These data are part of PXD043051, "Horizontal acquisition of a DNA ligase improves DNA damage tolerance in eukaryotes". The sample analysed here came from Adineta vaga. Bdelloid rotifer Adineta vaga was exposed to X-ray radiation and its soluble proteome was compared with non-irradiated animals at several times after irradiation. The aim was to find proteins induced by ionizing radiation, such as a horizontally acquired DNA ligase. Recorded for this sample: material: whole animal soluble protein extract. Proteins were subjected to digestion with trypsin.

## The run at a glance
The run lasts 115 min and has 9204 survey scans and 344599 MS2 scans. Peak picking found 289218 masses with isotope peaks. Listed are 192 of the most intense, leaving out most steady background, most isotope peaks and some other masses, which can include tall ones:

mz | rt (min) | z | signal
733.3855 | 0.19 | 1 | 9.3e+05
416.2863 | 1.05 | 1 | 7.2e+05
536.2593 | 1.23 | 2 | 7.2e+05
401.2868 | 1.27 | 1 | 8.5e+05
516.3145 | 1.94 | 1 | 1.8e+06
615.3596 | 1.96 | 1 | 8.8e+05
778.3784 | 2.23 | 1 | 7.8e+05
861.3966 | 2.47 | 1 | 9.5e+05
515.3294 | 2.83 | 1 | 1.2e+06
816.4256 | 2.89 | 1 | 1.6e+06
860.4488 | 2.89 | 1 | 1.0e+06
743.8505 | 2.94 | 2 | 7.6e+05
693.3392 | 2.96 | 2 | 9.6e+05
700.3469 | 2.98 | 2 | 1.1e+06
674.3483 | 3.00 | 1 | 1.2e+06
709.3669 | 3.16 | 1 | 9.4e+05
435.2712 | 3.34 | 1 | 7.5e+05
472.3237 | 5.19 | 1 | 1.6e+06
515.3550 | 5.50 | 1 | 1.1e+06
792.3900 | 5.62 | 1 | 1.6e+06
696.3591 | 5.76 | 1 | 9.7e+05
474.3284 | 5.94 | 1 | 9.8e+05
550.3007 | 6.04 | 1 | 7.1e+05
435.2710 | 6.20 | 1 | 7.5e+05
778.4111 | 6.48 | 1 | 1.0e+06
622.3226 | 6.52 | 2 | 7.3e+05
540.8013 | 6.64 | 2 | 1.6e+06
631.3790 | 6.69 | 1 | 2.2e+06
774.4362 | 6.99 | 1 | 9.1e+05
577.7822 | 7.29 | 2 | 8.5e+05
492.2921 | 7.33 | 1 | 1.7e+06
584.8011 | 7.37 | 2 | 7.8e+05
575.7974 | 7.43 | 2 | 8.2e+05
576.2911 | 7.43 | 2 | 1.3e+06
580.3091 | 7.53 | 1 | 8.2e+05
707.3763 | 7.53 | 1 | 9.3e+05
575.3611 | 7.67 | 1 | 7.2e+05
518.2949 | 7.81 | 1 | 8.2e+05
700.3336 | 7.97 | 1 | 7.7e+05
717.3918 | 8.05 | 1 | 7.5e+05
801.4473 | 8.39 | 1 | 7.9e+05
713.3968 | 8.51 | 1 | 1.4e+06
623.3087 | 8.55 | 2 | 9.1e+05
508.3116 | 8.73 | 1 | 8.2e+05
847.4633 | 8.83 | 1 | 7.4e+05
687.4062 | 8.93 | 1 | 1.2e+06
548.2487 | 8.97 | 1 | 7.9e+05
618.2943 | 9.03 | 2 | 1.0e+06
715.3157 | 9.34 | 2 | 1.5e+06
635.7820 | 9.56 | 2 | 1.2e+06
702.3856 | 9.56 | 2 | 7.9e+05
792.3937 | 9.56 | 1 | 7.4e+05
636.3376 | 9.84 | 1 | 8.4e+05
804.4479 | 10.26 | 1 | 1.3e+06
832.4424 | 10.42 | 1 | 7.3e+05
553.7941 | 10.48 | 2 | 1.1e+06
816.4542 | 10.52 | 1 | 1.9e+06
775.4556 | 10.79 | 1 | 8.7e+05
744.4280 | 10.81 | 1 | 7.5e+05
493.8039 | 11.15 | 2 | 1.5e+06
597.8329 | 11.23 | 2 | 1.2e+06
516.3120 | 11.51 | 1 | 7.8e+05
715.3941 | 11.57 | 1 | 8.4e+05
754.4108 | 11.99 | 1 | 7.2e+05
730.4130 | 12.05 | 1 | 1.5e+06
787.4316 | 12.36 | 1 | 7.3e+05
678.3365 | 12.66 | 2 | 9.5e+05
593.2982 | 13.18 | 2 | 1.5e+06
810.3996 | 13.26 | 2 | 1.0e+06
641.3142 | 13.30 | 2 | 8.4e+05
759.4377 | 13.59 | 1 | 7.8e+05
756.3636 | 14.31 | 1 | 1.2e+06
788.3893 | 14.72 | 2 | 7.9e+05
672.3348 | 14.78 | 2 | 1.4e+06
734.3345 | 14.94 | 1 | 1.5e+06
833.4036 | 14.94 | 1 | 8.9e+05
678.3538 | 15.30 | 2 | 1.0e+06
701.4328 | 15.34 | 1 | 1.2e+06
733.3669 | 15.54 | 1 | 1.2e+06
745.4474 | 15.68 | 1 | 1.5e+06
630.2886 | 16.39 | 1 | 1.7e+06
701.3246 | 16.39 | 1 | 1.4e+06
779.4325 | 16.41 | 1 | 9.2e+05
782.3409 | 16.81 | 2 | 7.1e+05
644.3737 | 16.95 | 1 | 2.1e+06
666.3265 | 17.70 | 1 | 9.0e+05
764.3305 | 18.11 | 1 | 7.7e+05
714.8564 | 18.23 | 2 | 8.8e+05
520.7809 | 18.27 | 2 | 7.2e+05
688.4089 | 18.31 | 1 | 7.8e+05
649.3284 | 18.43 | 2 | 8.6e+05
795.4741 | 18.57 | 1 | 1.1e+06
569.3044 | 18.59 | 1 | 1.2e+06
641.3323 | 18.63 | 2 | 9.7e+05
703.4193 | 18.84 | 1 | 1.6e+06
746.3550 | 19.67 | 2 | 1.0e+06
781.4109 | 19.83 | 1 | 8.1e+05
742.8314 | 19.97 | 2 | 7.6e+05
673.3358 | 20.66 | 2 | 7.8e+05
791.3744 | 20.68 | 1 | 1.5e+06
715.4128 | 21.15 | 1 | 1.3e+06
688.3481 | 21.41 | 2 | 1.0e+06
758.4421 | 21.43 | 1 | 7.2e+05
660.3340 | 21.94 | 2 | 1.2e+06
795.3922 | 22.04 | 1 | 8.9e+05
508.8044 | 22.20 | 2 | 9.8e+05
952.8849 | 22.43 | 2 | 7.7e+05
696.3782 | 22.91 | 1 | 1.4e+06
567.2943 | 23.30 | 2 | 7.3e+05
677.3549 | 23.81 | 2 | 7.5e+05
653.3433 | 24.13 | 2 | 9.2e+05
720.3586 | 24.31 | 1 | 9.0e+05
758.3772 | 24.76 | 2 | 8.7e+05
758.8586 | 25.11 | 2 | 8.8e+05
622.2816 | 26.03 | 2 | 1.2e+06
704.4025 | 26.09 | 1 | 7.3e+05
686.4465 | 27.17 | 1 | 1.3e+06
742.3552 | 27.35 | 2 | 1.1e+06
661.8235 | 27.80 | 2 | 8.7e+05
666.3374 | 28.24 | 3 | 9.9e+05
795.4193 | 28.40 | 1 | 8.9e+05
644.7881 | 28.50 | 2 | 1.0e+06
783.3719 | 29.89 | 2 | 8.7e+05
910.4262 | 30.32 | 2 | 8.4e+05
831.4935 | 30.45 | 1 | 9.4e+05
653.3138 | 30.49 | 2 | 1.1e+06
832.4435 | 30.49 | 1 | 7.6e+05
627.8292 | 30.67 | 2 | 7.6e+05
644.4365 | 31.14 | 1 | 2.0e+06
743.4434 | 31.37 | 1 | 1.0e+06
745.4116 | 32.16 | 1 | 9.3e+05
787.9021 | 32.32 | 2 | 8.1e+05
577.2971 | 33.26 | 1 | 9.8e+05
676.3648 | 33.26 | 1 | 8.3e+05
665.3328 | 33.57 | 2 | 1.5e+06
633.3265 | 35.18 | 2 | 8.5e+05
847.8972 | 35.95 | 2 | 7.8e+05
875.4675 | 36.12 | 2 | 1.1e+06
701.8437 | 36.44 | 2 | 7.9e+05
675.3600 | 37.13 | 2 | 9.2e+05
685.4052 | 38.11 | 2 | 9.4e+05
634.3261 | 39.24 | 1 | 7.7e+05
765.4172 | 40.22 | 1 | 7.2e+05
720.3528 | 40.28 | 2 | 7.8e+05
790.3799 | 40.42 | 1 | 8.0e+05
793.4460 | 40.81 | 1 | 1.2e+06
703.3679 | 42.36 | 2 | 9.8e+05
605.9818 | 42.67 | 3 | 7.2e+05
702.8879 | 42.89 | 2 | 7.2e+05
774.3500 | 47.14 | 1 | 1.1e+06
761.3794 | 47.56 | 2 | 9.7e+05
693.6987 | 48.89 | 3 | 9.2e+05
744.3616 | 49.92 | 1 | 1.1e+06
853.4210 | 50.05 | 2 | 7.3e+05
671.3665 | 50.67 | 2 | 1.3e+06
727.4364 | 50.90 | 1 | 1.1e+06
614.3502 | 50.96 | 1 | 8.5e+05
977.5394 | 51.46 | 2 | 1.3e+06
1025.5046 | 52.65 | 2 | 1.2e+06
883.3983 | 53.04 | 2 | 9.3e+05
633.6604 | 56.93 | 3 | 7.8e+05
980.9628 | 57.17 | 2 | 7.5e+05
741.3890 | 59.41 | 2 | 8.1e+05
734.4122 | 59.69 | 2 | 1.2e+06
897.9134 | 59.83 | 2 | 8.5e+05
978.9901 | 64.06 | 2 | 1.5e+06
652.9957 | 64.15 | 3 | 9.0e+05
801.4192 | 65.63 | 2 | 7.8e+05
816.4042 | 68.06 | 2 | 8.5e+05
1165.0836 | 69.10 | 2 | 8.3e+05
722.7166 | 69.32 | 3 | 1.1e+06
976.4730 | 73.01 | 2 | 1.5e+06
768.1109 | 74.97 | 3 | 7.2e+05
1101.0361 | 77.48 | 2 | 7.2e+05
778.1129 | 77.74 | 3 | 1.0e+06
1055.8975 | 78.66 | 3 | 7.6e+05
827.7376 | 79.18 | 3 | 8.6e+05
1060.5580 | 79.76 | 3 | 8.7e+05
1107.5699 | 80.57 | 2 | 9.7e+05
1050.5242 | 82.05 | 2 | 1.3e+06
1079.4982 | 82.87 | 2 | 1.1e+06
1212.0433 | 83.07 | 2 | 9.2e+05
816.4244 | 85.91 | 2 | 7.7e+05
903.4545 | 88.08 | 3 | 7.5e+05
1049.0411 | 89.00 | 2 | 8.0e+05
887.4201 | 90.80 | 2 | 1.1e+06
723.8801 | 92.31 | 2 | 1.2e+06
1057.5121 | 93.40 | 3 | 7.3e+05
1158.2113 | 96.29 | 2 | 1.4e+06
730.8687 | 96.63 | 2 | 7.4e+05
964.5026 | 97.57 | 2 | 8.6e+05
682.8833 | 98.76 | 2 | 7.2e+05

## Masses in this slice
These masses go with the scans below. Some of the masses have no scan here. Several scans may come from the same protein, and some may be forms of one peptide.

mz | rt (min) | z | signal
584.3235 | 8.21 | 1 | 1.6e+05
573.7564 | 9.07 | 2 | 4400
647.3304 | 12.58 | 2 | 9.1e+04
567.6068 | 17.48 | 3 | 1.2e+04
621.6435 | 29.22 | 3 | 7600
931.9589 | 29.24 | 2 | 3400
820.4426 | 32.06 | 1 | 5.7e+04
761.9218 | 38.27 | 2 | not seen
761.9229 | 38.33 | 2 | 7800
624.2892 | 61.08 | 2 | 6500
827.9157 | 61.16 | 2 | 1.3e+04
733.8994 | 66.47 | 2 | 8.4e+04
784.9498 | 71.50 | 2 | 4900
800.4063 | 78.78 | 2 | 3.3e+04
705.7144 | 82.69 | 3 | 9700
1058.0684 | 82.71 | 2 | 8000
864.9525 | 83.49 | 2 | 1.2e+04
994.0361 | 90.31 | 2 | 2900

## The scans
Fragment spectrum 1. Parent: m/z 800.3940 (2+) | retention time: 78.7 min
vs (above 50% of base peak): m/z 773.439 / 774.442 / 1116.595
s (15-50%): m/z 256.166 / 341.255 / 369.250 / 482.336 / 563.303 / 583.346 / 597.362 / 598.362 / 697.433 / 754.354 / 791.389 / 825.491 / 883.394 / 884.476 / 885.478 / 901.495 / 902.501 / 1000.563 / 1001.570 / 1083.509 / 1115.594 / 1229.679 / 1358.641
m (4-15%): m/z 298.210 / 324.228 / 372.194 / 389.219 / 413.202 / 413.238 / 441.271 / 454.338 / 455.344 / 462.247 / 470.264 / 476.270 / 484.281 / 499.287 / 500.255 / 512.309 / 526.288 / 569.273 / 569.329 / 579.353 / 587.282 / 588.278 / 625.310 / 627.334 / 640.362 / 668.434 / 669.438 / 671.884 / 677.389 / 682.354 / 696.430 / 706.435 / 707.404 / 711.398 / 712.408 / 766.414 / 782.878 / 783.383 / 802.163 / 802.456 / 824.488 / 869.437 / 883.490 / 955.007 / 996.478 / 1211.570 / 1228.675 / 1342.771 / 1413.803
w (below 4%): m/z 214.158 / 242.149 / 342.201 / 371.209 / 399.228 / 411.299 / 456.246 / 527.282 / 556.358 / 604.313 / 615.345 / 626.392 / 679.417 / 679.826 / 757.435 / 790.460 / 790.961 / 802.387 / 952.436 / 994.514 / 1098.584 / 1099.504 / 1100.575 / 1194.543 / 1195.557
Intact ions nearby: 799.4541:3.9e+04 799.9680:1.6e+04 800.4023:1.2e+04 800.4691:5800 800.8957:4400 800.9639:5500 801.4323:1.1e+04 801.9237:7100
Suggested sequence: QIFQSLEQ(deam)YWTR (confident)
Protein: Cilia- and flagella-associated protein 44 (EDS130_LOCUS14588, A0A814GE15, Adineta ricciae)
Peak assignments:
214.158 a2
242.149 b2
371.209 b3-H2O
372.194 b3-NH3
389.219 b3
462.247 y3
500.255 b4-NH3
587.282 b5-NH3
604.313 b5
625.310 y4
679.826 y10++
754.354 y5
791.389 prec-H2O++
883.394 y6
996.478 y7
1083.509 y8
1194.543 y9-NH3
1211.570 y9
1358.641 y10

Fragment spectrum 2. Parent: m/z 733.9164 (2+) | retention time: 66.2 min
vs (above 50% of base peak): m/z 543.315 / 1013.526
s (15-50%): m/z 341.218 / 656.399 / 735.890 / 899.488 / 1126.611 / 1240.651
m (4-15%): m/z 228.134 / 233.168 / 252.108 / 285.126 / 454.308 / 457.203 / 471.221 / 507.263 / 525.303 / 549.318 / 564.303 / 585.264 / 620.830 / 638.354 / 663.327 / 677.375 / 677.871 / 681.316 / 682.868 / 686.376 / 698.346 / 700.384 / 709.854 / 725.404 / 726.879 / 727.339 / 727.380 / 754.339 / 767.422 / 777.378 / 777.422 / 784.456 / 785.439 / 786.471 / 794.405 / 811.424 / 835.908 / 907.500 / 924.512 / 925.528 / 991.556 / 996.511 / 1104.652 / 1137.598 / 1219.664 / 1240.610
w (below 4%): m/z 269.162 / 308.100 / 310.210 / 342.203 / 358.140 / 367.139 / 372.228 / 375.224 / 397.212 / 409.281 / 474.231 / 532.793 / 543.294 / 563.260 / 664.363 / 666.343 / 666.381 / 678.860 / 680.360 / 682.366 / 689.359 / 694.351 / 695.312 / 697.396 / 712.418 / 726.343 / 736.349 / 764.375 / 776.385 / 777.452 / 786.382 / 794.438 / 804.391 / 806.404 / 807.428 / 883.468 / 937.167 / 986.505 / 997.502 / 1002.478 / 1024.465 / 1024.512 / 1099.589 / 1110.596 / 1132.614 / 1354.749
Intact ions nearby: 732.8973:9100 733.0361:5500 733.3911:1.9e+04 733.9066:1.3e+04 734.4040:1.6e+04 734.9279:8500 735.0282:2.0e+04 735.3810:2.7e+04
Suggested sequence: LLNINDQLPADLK (confident)
Protein: Cilia- and flagella-associated protein 44 (EDS130_LOCUS14588, A0A814GE15, Adineta ricciae)
Peak assignments:
228.134 internal LN
341.218 b3
375.224 y3
454.308 b4
457.203 internal NIND
471.221 internal INDQ
507.263 y9++
525.303 y5-H2O
543.315 y5
620.830 y11++
656.399 y6
666.343 b6-NH3
677.375 y12++
677.871 y12++ iso1
725.404 prec-NH3++
767.422 y7-NH3
784.456 y7
794.405 b7-NH3
811.424 b7
899.488 y8
907.500 b8-NH3
924.512 b8
996.511 y9-NH3
1013.526 y9
1126.611 y10
1240.651 y11

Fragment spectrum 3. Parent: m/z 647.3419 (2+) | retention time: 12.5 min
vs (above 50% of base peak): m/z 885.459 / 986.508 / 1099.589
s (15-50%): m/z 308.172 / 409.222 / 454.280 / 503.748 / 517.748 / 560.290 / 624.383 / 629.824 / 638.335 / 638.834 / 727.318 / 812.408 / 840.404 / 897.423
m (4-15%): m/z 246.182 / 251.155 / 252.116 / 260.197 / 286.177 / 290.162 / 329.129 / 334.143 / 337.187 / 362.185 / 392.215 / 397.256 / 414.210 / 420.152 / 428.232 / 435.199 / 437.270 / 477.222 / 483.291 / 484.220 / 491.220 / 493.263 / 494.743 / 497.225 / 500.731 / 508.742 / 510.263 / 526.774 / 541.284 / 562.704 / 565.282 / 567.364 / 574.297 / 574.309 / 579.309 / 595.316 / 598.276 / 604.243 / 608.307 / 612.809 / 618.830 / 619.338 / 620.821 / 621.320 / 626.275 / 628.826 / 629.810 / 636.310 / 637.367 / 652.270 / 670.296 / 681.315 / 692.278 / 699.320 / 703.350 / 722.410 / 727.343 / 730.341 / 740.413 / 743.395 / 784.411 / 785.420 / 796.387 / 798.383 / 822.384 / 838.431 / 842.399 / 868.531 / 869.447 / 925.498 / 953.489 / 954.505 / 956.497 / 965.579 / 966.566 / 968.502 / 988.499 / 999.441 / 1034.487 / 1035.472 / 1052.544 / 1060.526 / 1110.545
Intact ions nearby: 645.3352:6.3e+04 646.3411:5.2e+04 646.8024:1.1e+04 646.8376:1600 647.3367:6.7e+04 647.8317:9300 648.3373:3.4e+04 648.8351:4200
Suggested sequence: GHLTTC(cam)GIGHIK (confident)
Protein: Cilia- and flagella-associated protein 44 (EDS130_LOCUS14588, A0A814GE15, Adineta ricciae)
Peak assignments:
260.197 y2
290.162 b3-H2O
308.172 b3
397.256 y3
409.222 b4
420.152 internal TTC(cam)G
454.280 y4
508.742 b10-H2O++
510.263 b5
517.748 b10++
565.282 b11-H2O++
567.364 y5
574.297 b11++
618.830 y11++
624.383 y6
638.335 prec-H2O++
638.834 prec-NH3++
670.296 b6
699.320 a7
727.318 b7
784.411 y7
812.408 a8
822.384 b8-H2O
840.404 b8
885.459 y8
897.423 b9
968.502 y9-H2O
986.508 y9
1034.487 b10
1099.589 y10

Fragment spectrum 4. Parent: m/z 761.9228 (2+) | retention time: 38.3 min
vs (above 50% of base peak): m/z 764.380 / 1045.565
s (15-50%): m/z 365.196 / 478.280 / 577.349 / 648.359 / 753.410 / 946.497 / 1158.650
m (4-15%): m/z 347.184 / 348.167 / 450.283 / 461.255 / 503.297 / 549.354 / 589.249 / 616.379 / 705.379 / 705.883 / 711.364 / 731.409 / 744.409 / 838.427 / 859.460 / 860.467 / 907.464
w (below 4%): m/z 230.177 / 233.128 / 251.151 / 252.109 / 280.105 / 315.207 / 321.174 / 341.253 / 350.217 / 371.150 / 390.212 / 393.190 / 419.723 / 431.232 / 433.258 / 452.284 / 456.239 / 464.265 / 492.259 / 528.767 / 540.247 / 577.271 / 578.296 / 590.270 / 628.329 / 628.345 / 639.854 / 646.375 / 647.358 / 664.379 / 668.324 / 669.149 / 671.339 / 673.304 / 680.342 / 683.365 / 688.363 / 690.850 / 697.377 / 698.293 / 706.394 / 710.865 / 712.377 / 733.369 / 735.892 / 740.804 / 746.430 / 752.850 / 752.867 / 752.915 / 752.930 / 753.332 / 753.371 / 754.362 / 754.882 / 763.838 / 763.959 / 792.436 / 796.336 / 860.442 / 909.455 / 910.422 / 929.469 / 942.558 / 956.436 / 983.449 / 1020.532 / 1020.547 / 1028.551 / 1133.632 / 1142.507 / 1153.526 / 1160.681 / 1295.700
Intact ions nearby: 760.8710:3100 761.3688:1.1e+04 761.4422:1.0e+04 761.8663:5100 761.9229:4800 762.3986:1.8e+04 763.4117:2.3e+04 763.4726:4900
Suggested sequence: INHIVSQDLLSQR (confident)
Protein: Cilia- and flagella-associated protein 44 (EDS130_LOCUS14588, A0A814GE15, Adineta ricciae)
Peak assignments:
251.151 internal HI
252.109 internal NH
347.184 b3-H2O
348.167 b3-NH3
350.217 internal HIV
365.196 b3
390.212 y3
450.283 a4
461.255 b4-NH3
464.265 internal NHIV
478.280 b4
503.297 y4
549.354 a5
577.349 b5
616.379 y5
646.375 b6-H2O
647.358 b6-NH3
648.359 y11++
664.379 b6
705.379 y12++
705.883 y12++ iso1
731.409 y6
752.915 prec-H2O++
753.410 prec-NH3++
792.436 b7
859.460 y7
860.467 y7 iso1
907.464 b8
929.469 y8-NH3
946.497 y8
1020.547 b9
1028.551 y9-NH3
1045.565 y9
1133.632 b10
1158.650 y10
1295.700 y11

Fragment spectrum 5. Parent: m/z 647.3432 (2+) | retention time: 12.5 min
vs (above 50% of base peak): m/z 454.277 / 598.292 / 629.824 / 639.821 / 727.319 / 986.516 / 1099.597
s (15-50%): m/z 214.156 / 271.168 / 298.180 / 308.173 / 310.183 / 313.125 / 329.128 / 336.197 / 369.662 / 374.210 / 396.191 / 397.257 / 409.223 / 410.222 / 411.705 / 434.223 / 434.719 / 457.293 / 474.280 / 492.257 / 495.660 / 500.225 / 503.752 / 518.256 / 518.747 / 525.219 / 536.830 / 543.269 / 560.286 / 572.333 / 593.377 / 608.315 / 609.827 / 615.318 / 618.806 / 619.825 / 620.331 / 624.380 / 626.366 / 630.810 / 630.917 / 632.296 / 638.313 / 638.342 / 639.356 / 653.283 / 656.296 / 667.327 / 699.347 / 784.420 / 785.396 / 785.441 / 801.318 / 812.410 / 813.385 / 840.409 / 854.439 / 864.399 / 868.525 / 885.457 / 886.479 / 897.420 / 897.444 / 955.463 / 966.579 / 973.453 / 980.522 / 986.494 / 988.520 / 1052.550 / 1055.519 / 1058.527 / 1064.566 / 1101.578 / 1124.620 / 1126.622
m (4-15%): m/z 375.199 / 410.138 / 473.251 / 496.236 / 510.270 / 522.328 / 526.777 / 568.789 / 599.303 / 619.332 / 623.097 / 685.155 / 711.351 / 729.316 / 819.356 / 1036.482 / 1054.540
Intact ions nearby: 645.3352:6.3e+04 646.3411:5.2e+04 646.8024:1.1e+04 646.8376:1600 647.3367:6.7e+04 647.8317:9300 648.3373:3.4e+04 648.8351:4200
The same precursor as scan 3 and at about the same time. Shared peaks include scan 3's b9, y3, y4, y6, y7, y8, y9 and y10.
Suggested sequence: GHLTTC(cam)GIGHIK (confident)
Protein: Cilia- and flagella-associated protein 44 (EDS130_LOCUS14588, A0A814GE15, Adineta ricciae)
Peak assignments:
308.173 b3
397.257 y3
409.223 b4
411.705 b8-H2O++
434.223 y8-H2O++
434.719 y8-NH3++
454.277 y4
492.257 b5-H2O
510.270 b5
609.827 y11-H2O++
624.380 y6
638.342 prec-H2O++
727.319 b7
784.420 y7
812.410 a8
840.409 b8
885.457 y8
897.420 b9
986.516 y9
1099.597 y10

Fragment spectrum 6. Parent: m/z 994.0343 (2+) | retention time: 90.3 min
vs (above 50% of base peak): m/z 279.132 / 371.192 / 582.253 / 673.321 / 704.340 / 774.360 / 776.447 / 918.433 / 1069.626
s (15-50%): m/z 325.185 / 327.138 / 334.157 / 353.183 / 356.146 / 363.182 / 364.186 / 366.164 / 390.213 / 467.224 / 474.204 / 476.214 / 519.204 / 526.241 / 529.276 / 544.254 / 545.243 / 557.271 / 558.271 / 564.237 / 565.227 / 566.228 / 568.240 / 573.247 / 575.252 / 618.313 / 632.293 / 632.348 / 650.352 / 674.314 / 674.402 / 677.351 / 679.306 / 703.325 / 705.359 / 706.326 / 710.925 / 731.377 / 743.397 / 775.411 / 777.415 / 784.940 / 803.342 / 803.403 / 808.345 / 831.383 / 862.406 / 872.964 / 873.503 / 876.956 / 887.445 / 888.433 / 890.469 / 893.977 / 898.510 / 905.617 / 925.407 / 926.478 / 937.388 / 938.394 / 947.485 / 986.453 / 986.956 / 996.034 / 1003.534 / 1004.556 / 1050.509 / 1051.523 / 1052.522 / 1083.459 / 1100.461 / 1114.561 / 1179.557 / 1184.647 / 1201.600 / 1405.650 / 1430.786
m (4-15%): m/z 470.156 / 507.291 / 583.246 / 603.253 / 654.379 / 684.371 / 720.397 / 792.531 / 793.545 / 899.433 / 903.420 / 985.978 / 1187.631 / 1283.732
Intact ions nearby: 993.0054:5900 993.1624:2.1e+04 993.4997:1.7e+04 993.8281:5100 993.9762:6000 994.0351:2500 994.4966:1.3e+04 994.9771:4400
Suggested sequence: LEQWFVDPVAQEVISVK (confident)
Protein: Cilia- and flagella-associated protein 44 (EDS130_LOCUS14588, A0A814GE15, Adineta ricciae)
Peak assignments:
353.183 b3-H2O
371.192 b3
529.276 a4
557.271 b4
674.402 y6
704.340 b5
775.411 a6
803.403 b6
872.964 y15++
873.503 y8
918.433 b7
1069.626 y10
1114.561 b9
1184.647 y11
1283.732 y12
1430.786 y13

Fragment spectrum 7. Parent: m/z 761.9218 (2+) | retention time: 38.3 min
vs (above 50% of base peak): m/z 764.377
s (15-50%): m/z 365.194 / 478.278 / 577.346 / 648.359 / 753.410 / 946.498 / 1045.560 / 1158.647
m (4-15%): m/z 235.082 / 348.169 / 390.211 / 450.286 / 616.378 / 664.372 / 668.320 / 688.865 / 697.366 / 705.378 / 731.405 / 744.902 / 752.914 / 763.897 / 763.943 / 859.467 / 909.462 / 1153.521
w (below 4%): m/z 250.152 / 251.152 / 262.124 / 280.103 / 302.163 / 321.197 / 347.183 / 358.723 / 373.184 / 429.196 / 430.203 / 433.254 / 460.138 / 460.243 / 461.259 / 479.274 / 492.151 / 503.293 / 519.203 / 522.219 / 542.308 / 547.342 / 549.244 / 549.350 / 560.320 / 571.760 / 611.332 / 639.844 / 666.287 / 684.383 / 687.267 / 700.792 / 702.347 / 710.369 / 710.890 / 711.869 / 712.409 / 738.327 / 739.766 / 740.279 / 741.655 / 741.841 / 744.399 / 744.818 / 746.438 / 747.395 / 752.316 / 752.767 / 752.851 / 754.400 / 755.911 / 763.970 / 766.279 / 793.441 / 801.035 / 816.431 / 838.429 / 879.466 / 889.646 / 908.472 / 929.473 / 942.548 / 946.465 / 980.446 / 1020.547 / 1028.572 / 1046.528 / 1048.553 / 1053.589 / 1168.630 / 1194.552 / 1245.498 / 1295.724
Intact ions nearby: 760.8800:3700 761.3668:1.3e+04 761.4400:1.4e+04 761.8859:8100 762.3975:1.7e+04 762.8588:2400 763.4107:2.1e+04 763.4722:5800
Same precursor as scan 4 and at about the same time. Shared peaks include that scan's y6, y7, y8, y9, y10, y11, y11++ and y12++.
Suggested sequence: INHIVSQDLLSQR (confident)
Protein: Cilia- and flagella-associated protein 44 (EDS130_LOCUS14588, A0A814GE15, Adineta ricciae)
Peak assignments:
251.152 internal HI
347.183 b3-H2O
348.169 b3-NH3
365.194 b3
373.184 y3-NH3
390.211 y3
478.278 b4
503.293 y4
549.350 a5
560.320 b5-NH3
577.346 b5
616.378 y5
639.844 y11-NH3++
648.359 y11++
664.372 b6
705.378 y12++
731.405 y6
752.914 prec-H2O++
753.410 prec-NH3++
859.467 y7
929.473 y8-NH3
946.498 y8
1020.547 b9
1045.560 y9
1158.647 y10
1295.724 y11

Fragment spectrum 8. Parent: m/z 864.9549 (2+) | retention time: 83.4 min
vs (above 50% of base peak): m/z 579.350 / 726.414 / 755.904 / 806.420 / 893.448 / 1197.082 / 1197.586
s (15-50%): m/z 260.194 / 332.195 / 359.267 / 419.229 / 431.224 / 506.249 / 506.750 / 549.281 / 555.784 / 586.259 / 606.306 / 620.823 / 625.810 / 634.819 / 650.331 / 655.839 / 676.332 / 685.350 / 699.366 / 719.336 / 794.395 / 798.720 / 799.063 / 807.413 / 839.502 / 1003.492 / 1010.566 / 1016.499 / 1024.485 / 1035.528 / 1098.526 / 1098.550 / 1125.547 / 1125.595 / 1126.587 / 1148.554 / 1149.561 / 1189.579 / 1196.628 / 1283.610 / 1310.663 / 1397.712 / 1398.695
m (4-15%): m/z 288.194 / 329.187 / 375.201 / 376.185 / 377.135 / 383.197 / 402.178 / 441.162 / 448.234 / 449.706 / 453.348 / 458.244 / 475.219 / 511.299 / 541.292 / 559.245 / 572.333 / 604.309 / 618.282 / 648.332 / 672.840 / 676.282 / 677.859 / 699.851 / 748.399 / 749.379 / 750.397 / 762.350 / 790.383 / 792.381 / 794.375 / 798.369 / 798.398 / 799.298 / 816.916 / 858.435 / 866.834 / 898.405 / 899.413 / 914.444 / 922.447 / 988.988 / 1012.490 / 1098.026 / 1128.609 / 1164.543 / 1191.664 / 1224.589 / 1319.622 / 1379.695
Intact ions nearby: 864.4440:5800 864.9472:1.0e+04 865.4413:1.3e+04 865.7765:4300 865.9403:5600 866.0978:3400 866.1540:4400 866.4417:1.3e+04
Suggested sequence: FALSGGADGNIFGYVIK (confident)
Protein: Cilia- and flagella-associated protein 44 (EDS130_LOCUS14588, A0A814GE15, Adineta ricciae)
Peak assignments:
260.194 y2
332.195 b3
359.267 y3
375.201 internal NIF
419.229 b4
458.244 b5-H2O
579.350 y5
604.309 b7
655.839 y13++
699.366 y14++
719.336 b8
726.414 y6
755.904 y15++
839.502 y7
1003.492 b11
1010.566 y9
1125.595 y10
1189.579 b13-H2O
1196.628 y11
1310.663 y13
1379.695 y14-H2O
1397.712 y14

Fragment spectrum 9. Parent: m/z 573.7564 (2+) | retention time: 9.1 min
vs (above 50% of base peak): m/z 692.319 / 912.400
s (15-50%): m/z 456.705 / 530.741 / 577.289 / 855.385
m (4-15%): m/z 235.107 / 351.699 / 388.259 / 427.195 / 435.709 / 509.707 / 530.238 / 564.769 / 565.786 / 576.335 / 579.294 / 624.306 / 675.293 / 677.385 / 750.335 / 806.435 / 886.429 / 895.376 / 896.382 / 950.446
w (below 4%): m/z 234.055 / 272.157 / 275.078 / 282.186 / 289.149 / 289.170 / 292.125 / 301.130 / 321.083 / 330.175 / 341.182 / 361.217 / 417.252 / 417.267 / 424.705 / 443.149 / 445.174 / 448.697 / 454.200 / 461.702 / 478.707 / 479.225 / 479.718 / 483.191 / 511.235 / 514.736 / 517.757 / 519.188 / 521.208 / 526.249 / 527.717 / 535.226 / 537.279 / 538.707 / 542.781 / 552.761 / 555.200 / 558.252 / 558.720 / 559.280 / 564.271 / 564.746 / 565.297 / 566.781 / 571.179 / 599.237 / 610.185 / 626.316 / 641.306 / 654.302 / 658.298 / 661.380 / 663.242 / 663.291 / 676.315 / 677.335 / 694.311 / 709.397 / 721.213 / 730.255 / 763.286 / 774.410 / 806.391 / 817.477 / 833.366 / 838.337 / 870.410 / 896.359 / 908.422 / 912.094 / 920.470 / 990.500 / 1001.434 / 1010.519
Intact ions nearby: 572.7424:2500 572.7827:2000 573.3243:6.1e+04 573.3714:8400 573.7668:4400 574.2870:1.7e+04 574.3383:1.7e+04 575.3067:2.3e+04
Suggested sequence: SFGYDC(cam)NKR (confident)
Protein: Cilia- and flagella-associated protein 44 (EDS130_LOCUS14588, A0A814GE15, Adineta ricciae)
Peak assignments:
235.107 b2
289.149 y4++
292.125 b3
417.252 y3
456.705 y7++
483.191 internal FGYD
530.238 y8++
559.280 y4-H2O
564.746 prec-H2O++
577.289 y4
675.293 y5-NH3
692.319 y5
730.255 b6
838.337 y6-NH3
855.385 y6
895.376 y7-NH3
912.400 y7

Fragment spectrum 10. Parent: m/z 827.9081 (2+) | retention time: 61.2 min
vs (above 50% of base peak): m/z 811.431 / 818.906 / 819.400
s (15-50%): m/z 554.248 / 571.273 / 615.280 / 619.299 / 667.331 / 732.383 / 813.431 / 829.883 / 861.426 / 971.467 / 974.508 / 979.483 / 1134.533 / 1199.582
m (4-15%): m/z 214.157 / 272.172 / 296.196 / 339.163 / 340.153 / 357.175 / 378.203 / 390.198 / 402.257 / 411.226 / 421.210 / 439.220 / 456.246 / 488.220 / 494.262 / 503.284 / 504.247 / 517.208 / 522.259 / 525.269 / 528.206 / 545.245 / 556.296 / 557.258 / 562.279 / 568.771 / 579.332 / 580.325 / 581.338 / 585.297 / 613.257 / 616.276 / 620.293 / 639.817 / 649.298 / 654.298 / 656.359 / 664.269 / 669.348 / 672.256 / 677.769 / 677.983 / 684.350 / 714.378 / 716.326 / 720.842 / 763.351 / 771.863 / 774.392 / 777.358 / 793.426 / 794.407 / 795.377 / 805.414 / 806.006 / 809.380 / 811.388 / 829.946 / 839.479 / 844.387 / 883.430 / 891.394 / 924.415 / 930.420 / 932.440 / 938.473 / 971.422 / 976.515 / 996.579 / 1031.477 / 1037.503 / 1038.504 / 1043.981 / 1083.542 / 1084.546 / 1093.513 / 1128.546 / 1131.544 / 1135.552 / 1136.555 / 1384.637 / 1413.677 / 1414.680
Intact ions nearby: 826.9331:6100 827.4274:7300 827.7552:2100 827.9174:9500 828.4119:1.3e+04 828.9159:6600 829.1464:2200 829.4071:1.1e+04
Suggested sequence: QLDVDIC(cam)PPNLDQK (confident)
Protein: Cilia- and flagella-associated protein 44 (EDS130_LOCUS14588, A0A814GE15, Adineta ricciae)
Peak assignments:
214.157 a2
339.163 b3-H2O
340.153 b3-NH3
357.175 b3
390.198 y3
439.220 b4-NH3
456.246 b4
488.220 internal VDIC(cam)
503.284 y4
554.248 b5-NH3
571.273 b5
656.359 a6
667.331 b6-NH3
684.350 b6
714.378 y6
793.426 y7-H2O
794.407 y7-NH3
811.431 y7
818.906 prec-H2O++
819.400 prec-NH3++
844.387 b7
924.415 b8-NH3
971.467 y8
1038.504 b9
1084.546 y9
1134.533 b10-H2O
1199.582 y10
1413.677 y12
1414.680 y12 iso1

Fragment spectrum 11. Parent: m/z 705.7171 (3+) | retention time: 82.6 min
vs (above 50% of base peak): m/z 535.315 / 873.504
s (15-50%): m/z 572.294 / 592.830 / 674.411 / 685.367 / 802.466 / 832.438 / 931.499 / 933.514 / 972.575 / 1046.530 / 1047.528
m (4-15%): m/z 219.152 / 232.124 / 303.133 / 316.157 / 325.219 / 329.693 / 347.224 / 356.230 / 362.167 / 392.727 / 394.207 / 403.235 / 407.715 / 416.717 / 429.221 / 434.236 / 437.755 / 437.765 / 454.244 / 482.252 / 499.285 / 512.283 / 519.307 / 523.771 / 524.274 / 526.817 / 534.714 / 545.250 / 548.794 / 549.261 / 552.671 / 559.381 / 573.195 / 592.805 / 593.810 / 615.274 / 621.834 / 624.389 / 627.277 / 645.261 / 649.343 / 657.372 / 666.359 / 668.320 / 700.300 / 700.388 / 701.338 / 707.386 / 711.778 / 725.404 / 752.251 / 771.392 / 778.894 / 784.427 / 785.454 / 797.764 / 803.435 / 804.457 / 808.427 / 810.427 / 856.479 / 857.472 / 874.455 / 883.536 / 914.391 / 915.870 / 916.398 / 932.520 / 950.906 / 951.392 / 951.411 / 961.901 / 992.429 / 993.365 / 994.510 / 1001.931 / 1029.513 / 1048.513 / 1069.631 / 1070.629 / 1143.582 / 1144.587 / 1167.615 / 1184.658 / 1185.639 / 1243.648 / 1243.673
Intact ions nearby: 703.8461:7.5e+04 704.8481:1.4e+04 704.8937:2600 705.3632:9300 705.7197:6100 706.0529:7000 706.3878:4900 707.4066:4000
Compared with scan 6, the neutral mass is about 128.08 Da heavier. The peaks in common include that scan's y6, y8, y10 and y11. Shifted by that mass: that scan's b6 to 931.499 (b7 here), b7 to 1046.530 (b8 here).
Suggested sequence: KLEQWFVDPVAQEVISVK (confident)
Protein: Cilia- and flagella-associated protein 44 (EDS130_LOCUS14588, A0A814GE15, Adineta ricciae)
Peak assignments:
392.727 y7-H2O++
407.715 b6-H2O++
416.717 b6++
482.252 b4-NH3
499.285 b4
523.771 b8++
535.315 y10++
572.294 b9++
592.830 y11++
621.834 b10++
657.372 y6-NH3
674.411 y6
685.367 b5
707.386 y13-NH3++
785.454 y7-NH3
802.466 y7
832.438 b6
856.479 y8-NH3
873.504 y8
931.499 b7
972.575 y9
1029.513 b8-NH3
1046.530 b8
1047.528 b8 iso1
1069.631 y10
1143.582 b9
1167.615 y11-NH3
1184.658 y11

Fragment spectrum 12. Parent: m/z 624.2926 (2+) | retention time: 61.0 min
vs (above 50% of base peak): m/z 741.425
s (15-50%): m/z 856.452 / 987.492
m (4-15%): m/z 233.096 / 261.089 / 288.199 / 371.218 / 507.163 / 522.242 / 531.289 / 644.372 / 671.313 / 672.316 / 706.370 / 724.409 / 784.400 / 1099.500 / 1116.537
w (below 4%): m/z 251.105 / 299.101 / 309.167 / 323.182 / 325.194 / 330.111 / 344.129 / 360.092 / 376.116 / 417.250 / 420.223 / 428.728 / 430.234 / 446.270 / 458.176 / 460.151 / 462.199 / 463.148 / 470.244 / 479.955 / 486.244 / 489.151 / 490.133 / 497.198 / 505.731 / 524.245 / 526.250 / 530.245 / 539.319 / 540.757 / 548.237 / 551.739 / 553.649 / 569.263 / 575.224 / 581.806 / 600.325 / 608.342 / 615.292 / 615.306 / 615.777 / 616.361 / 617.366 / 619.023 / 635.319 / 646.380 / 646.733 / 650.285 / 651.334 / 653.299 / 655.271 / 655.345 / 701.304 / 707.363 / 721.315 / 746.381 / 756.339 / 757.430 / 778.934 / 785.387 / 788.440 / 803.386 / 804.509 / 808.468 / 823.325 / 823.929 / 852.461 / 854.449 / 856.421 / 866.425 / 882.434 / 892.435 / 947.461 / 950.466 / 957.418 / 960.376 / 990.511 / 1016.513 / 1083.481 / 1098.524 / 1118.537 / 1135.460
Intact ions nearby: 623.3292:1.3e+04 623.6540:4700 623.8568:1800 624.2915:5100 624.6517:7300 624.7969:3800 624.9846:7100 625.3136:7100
Suggested sequence: MEMDPLNELR (confident)
Protein: a variant or close relative of Cilia- and flagella-associated protein 44 (EDS130_LOCUS14588, A0A814GE15, Adineta ricciae)
Peak assignments:
233.096 a2
261.089 b2
288.199 y2
344.129 internal MDP
371.218 y6++
376.116 internal EMD
417.250 y3
420.223 y7-NH3++
428.728 y7++
489.151 b4-H2O
507.163 b4
531.289 y4
615.292 prec-H2O++
615.777 prec-NH3++
644.372 y5
724.409 y6-NH3
741.425 y6
856.452 y7
960.376 b8
987.492 y8
1098.524 y9-H2O
1099.500 y9-NH3
1116.537 y9

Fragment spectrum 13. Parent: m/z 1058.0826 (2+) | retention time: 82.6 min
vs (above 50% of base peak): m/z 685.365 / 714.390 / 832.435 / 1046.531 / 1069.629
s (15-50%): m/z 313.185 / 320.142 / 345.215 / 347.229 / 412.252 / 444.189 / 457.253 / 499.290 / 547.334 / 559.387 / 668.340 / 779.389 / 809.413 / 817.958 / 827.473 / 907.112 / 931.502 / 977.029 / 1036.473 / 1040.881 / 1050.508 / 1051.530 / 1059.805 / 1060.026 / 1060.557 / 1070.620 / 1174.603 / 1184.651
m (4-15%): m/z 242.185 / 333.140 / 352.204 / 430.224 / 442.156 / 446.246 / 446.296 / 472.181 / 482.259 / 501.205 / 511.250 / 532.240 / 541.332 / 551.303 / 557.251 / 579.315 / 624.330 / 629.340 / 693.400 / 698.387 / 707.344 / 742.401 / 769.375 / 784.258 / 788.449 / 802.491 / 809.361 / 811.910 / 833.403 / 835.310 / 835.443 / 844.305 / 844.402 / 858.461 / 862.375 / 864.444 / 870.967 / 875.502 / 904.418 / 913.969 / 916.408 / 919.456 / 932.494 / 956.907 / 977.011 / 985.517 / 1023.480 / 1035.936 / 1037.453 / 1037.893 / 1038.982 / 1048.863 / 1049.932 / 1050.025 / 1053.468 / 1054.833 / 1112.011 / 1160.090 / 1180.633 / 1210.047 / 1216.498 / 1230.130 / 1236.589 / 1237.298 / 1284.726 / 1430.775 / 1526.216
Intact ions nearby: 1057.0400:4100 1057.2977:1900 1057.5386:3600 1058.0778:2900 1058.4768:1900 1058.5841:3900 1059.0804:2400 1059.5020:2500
Same neutral mass as scan 11, in a different charge state and at about the same time. The peaks in common include that scan's b4, b5, b6, b7, b8, y10 and y11.
Suggested sequence: KLEQWFVDPVAQEVISVK (fairly confident)
Protein: Cilia- and flagella-associated protein 44 (EDS130_LOCUS14588, A0A814GE15, Adineta ricciae)
Peak assignments:
242.185 b2
444.189 internal EQW
446.296 y4
482.259 b4-NH3
499.290 b4
624.330 internal PVAQEV
668.340 b5-NH3
685.365 b5
832.435 b6
864.444 y15-NH3++
931.502 b7
985.517 y17-NH3++
1046.531 b8
1069.629 y10
1184.651 y11
1430.775 y13

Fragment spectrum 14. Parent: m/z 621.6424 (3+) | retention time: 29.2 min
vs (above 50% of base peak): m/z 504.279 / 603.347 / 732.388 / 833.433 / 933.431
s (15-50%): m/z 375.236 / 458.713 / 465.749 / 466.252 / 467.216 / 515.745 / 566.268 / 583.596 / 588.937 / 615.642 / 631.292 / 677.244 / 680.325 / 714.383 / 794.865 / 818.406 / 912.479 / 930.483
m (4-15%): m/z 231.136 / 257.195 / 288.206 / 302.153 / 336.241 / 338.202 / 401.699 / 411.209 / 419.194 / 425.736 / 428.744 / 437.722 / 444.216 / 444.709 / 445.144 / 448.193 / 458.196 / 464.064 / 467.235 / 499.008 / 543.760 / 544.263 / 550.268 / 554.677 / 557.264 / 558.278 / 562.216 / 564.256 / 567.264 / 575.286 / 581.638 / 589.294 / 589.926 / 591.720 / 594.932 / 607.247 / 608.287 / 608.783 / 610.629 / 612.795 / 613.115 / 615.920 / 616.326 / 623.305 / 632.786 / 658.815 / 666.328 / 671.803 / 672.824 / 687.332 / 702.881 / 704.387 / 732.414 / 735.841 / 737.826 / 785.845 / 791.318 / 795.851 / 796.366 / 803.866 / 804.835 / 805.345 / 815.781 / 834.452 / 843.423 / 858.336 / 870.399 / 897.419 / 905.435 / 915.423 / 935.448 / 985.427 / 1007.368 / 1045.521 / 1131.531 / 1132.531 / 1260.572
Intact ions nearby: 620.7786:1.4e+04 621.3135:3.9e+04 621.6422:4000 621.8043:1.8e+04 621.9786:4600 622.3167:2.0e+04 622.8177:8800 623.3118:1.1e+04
Suggested sequence: KKPEGYDDPTEVESIR (confident)
Protein: Cilia- and flagella-associated protein 44 (EDS130_LOCUS14588, A0A814GE15, Adineta ricciae)
Peak assignments:
257.195 b2
288.206 y2
336.241 b3-H2O
375.236 y3
465.749 y8++
466.252 y8++ iso1
467.216 b8++
504.279 y4
515.745 b9++
557.264 b10-H2O++
562.216 internal PEGYD
566.268 b10++
603.347 y5
615.642 prec-H2O+++
671.803 b12-NH3++
677.244 internal PEGYDD
680.325 b12++
714.383 y6-H2O
732.388 y6
735.841 b13-H2O++
794.865 y14-H2O++
803.866 y14++
818.406 b7
833.433 y7
905.435 a8
912.479 y8-H2O
915.423 b8-H2O
930.483 y8
933.431 b8
1045.521 y9
1131.531 b10
1260.572 b11

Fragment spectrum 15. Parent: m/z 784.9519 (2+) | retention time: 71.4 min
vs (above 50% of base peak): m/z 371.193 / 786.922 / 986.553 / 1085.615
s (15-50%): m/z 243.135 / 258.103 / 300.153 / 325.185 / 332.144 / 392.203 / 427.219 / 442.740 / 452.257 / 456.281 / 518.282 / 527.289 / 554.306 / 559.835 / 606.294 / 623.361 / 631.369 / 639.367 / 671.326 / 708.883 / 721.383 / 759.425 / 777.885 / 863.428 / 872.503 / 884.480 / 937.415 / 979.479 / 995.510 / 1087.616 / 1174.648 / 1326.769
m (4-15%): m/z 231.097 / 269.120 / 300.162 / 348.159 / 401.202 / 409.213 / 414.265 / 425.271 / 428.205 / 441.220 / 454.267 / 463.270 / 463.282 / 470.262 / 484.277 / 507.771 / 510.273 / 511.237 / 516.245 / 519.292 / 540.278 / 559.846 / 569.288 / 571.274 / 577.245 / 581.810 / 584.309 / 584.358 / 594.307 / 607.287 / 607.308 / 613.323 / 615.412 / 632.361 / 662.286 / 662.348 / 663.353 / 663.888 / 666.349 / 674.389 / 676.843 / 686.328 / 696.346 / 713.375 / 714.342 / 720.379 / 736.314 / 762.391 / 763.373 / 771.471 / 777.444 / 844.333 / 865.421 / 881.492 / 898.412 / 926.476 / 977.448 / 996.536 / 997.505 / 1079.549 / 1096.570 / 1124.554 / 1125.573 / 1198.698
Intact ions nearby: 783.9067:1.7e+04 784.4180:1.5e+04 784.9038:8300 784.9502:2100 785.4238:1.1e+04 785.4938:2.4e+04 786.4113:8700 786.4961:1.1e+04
Suggested sequence: IEGAIVNLQIEELK (confident)
Protein: Cilia- and flagella-associated protein 44 (EDS130_LOCUS14588, A0A814GE15, Adineta ricciae)
Peak assignments:
243.135 b2
300.153 b3
371.193 b4
456.281 a5
484.277 b5
518.282 y4
631.369 y5
663.888 y12++
759.425 y6
872.503 y7
986.553 y8
1085.615 y9
1198.698 y10
1326.769 y12

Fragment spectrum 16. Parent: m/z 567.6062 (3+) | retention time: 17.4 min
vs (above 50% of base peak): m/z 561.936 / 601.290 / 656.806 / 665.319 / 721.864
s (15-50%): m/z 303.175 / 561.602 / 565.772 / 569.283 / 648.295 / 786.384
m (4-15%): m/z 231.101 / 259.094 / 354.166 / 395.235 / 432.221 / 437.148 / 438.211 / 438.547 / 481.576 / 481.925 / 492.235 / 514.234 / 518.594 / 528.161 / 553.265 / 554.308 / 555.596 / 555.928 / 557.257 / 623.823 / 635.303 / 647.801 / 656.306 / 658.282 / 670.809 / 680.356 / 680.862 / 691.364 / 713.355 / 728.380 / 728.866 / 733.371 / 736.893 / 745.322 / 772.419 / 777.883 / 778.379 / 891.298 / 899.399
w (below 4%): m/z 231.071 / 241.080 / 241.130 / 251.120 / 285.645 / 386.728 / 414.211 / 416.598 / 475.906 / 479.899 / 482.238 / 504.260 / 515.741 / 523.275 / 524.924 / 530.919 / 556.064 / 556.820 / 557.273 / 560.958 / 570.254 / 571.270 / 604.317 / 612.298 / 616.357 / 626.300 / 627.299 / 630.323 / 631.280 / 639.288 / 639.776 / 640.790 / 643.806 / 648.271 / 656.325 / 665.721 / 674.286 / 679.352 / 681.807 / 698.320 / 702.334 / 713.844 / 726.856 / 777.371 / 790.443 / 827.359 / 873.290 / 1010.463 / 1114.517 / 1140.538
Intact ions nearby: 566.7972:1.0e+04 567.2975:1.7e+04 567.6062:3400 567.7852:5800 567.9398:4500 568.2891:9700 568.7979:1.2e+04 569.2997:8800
Suggested sequence: EEIQAFREEHEQR (confident)
Protein: a variant or close relative of Cilia- and flagella-associated protein 44 (EDS130_LOCUS14588, A0A814GE15, Adineta ricciae)
Peak assignments:
231.101 a2
241.080 b2-H2O
259.094 b2
303.175 y2
354.166 b3-H2O
414.211 y3-H2O
432.221 y3
481.576 y11+++
492.235 y7++
504.260 internal AFRE
553.265 b5-H2O
557.257 y8-NH3++
561.602 prec-H2O+++
561.936 prec-NH3+++
565.772 y8++
569.283 y4
571.270 b5
601.290 y9++
626.300 b10-H2O++
635.303 b10++
656.306 y10-H2O++
656.806 y10-NH3++
665.319 y10++
698.320 y5
713.355 y11-NH3++
721.864 y11++
777.371 y12-H2O++
777.883 y12-NH3++
786.384 y12++
827.359 y6
1114.517 b9-H2O

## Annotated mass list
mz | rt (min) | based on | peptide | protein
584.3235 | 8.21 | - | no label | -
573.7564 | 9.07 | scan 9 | SFGYDC(cam)NKR | Cilia- and flagella-associated protein 44 (A0A814GE15)
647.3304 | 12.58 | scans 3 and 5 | GHLTTC(cam)GIGHIK | Cilia- and flagella-associated protein 44 (A0A814GE15)
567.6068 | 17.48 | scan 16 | EEIQAFREEHEQR | a variant or close relative of Cilia- and flagella-associated protein 44 (A0A814GE15)
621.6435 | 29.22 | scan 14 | KKPEGYDDPTEVESIR | Cilia- and flagella-associated protein 44 (A0A814GE15)
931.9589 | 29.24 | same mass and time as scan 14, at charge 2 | KKPEGYDDPTEVESIR | Cilia- and flagella-associated protein 44 (A0A814GE15)
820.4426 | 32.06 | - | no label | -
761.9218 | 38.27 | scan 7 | INHIVSQDLLSQR | Cilia- and flagella-associated protein 44 (A0A814GE15)
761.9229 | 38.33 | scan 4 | INHIVSQDLLSQR | Cilia- and flagella-associated protein 44 (A0A814GE15)
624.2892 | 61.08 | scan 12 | MEMDPLNELR | a variant or close relative of Cilia- and flagella-associated protein 44 (A0A814GE15)
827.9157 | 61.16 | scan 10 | QLDVDIC(cam)PPNLDQK | Cilia- and flagella-associated protein 44 (A0A814GE15)
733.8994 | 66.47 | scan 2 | LLNINDQLPADLK | Cilia- and flagella-associated protein 44 (A0A814GE15)
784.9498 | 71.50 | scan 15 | IEGAIVNLQIEELK | Cilia- and flagella-associated protein 44 (A0A814GE15)
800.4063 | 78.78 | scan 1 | QIFQSLEQ(deam)YWTR | Cilia- and flagella-associated protein 44 (A0A814GE15)
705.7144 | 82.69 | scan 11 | KLEQWFVDPVAQEVISVK | Cilia- and flagella-associated protein 44 (A0A814GE15)
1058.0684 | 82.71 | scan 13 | KLEQWFVDPVAQEVISVK | Cilia- and flagella-associated protein 44 (A0A814GE15)
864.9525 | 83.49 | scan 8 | FALSGGADGNIFGYVIK | Cilia- and flagella-associated protein 44 (A0A814GE15)
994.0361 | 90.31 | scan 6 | LEQWFVDPVAQEVISVK | Cilia- and flagella-associated protein 44 (A0A814GE15)

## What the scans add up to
- Scans 1, 2, 3, 4, 5, 6, 7, 8, 9, 10, 11, 12, 13, 14, 15 and 16: 13 peptides of Cilia- and flagella-associated protein 44 (EDS130_LOCUS14588, A0A814GE15, Adineta ricciae) or of its close relatives.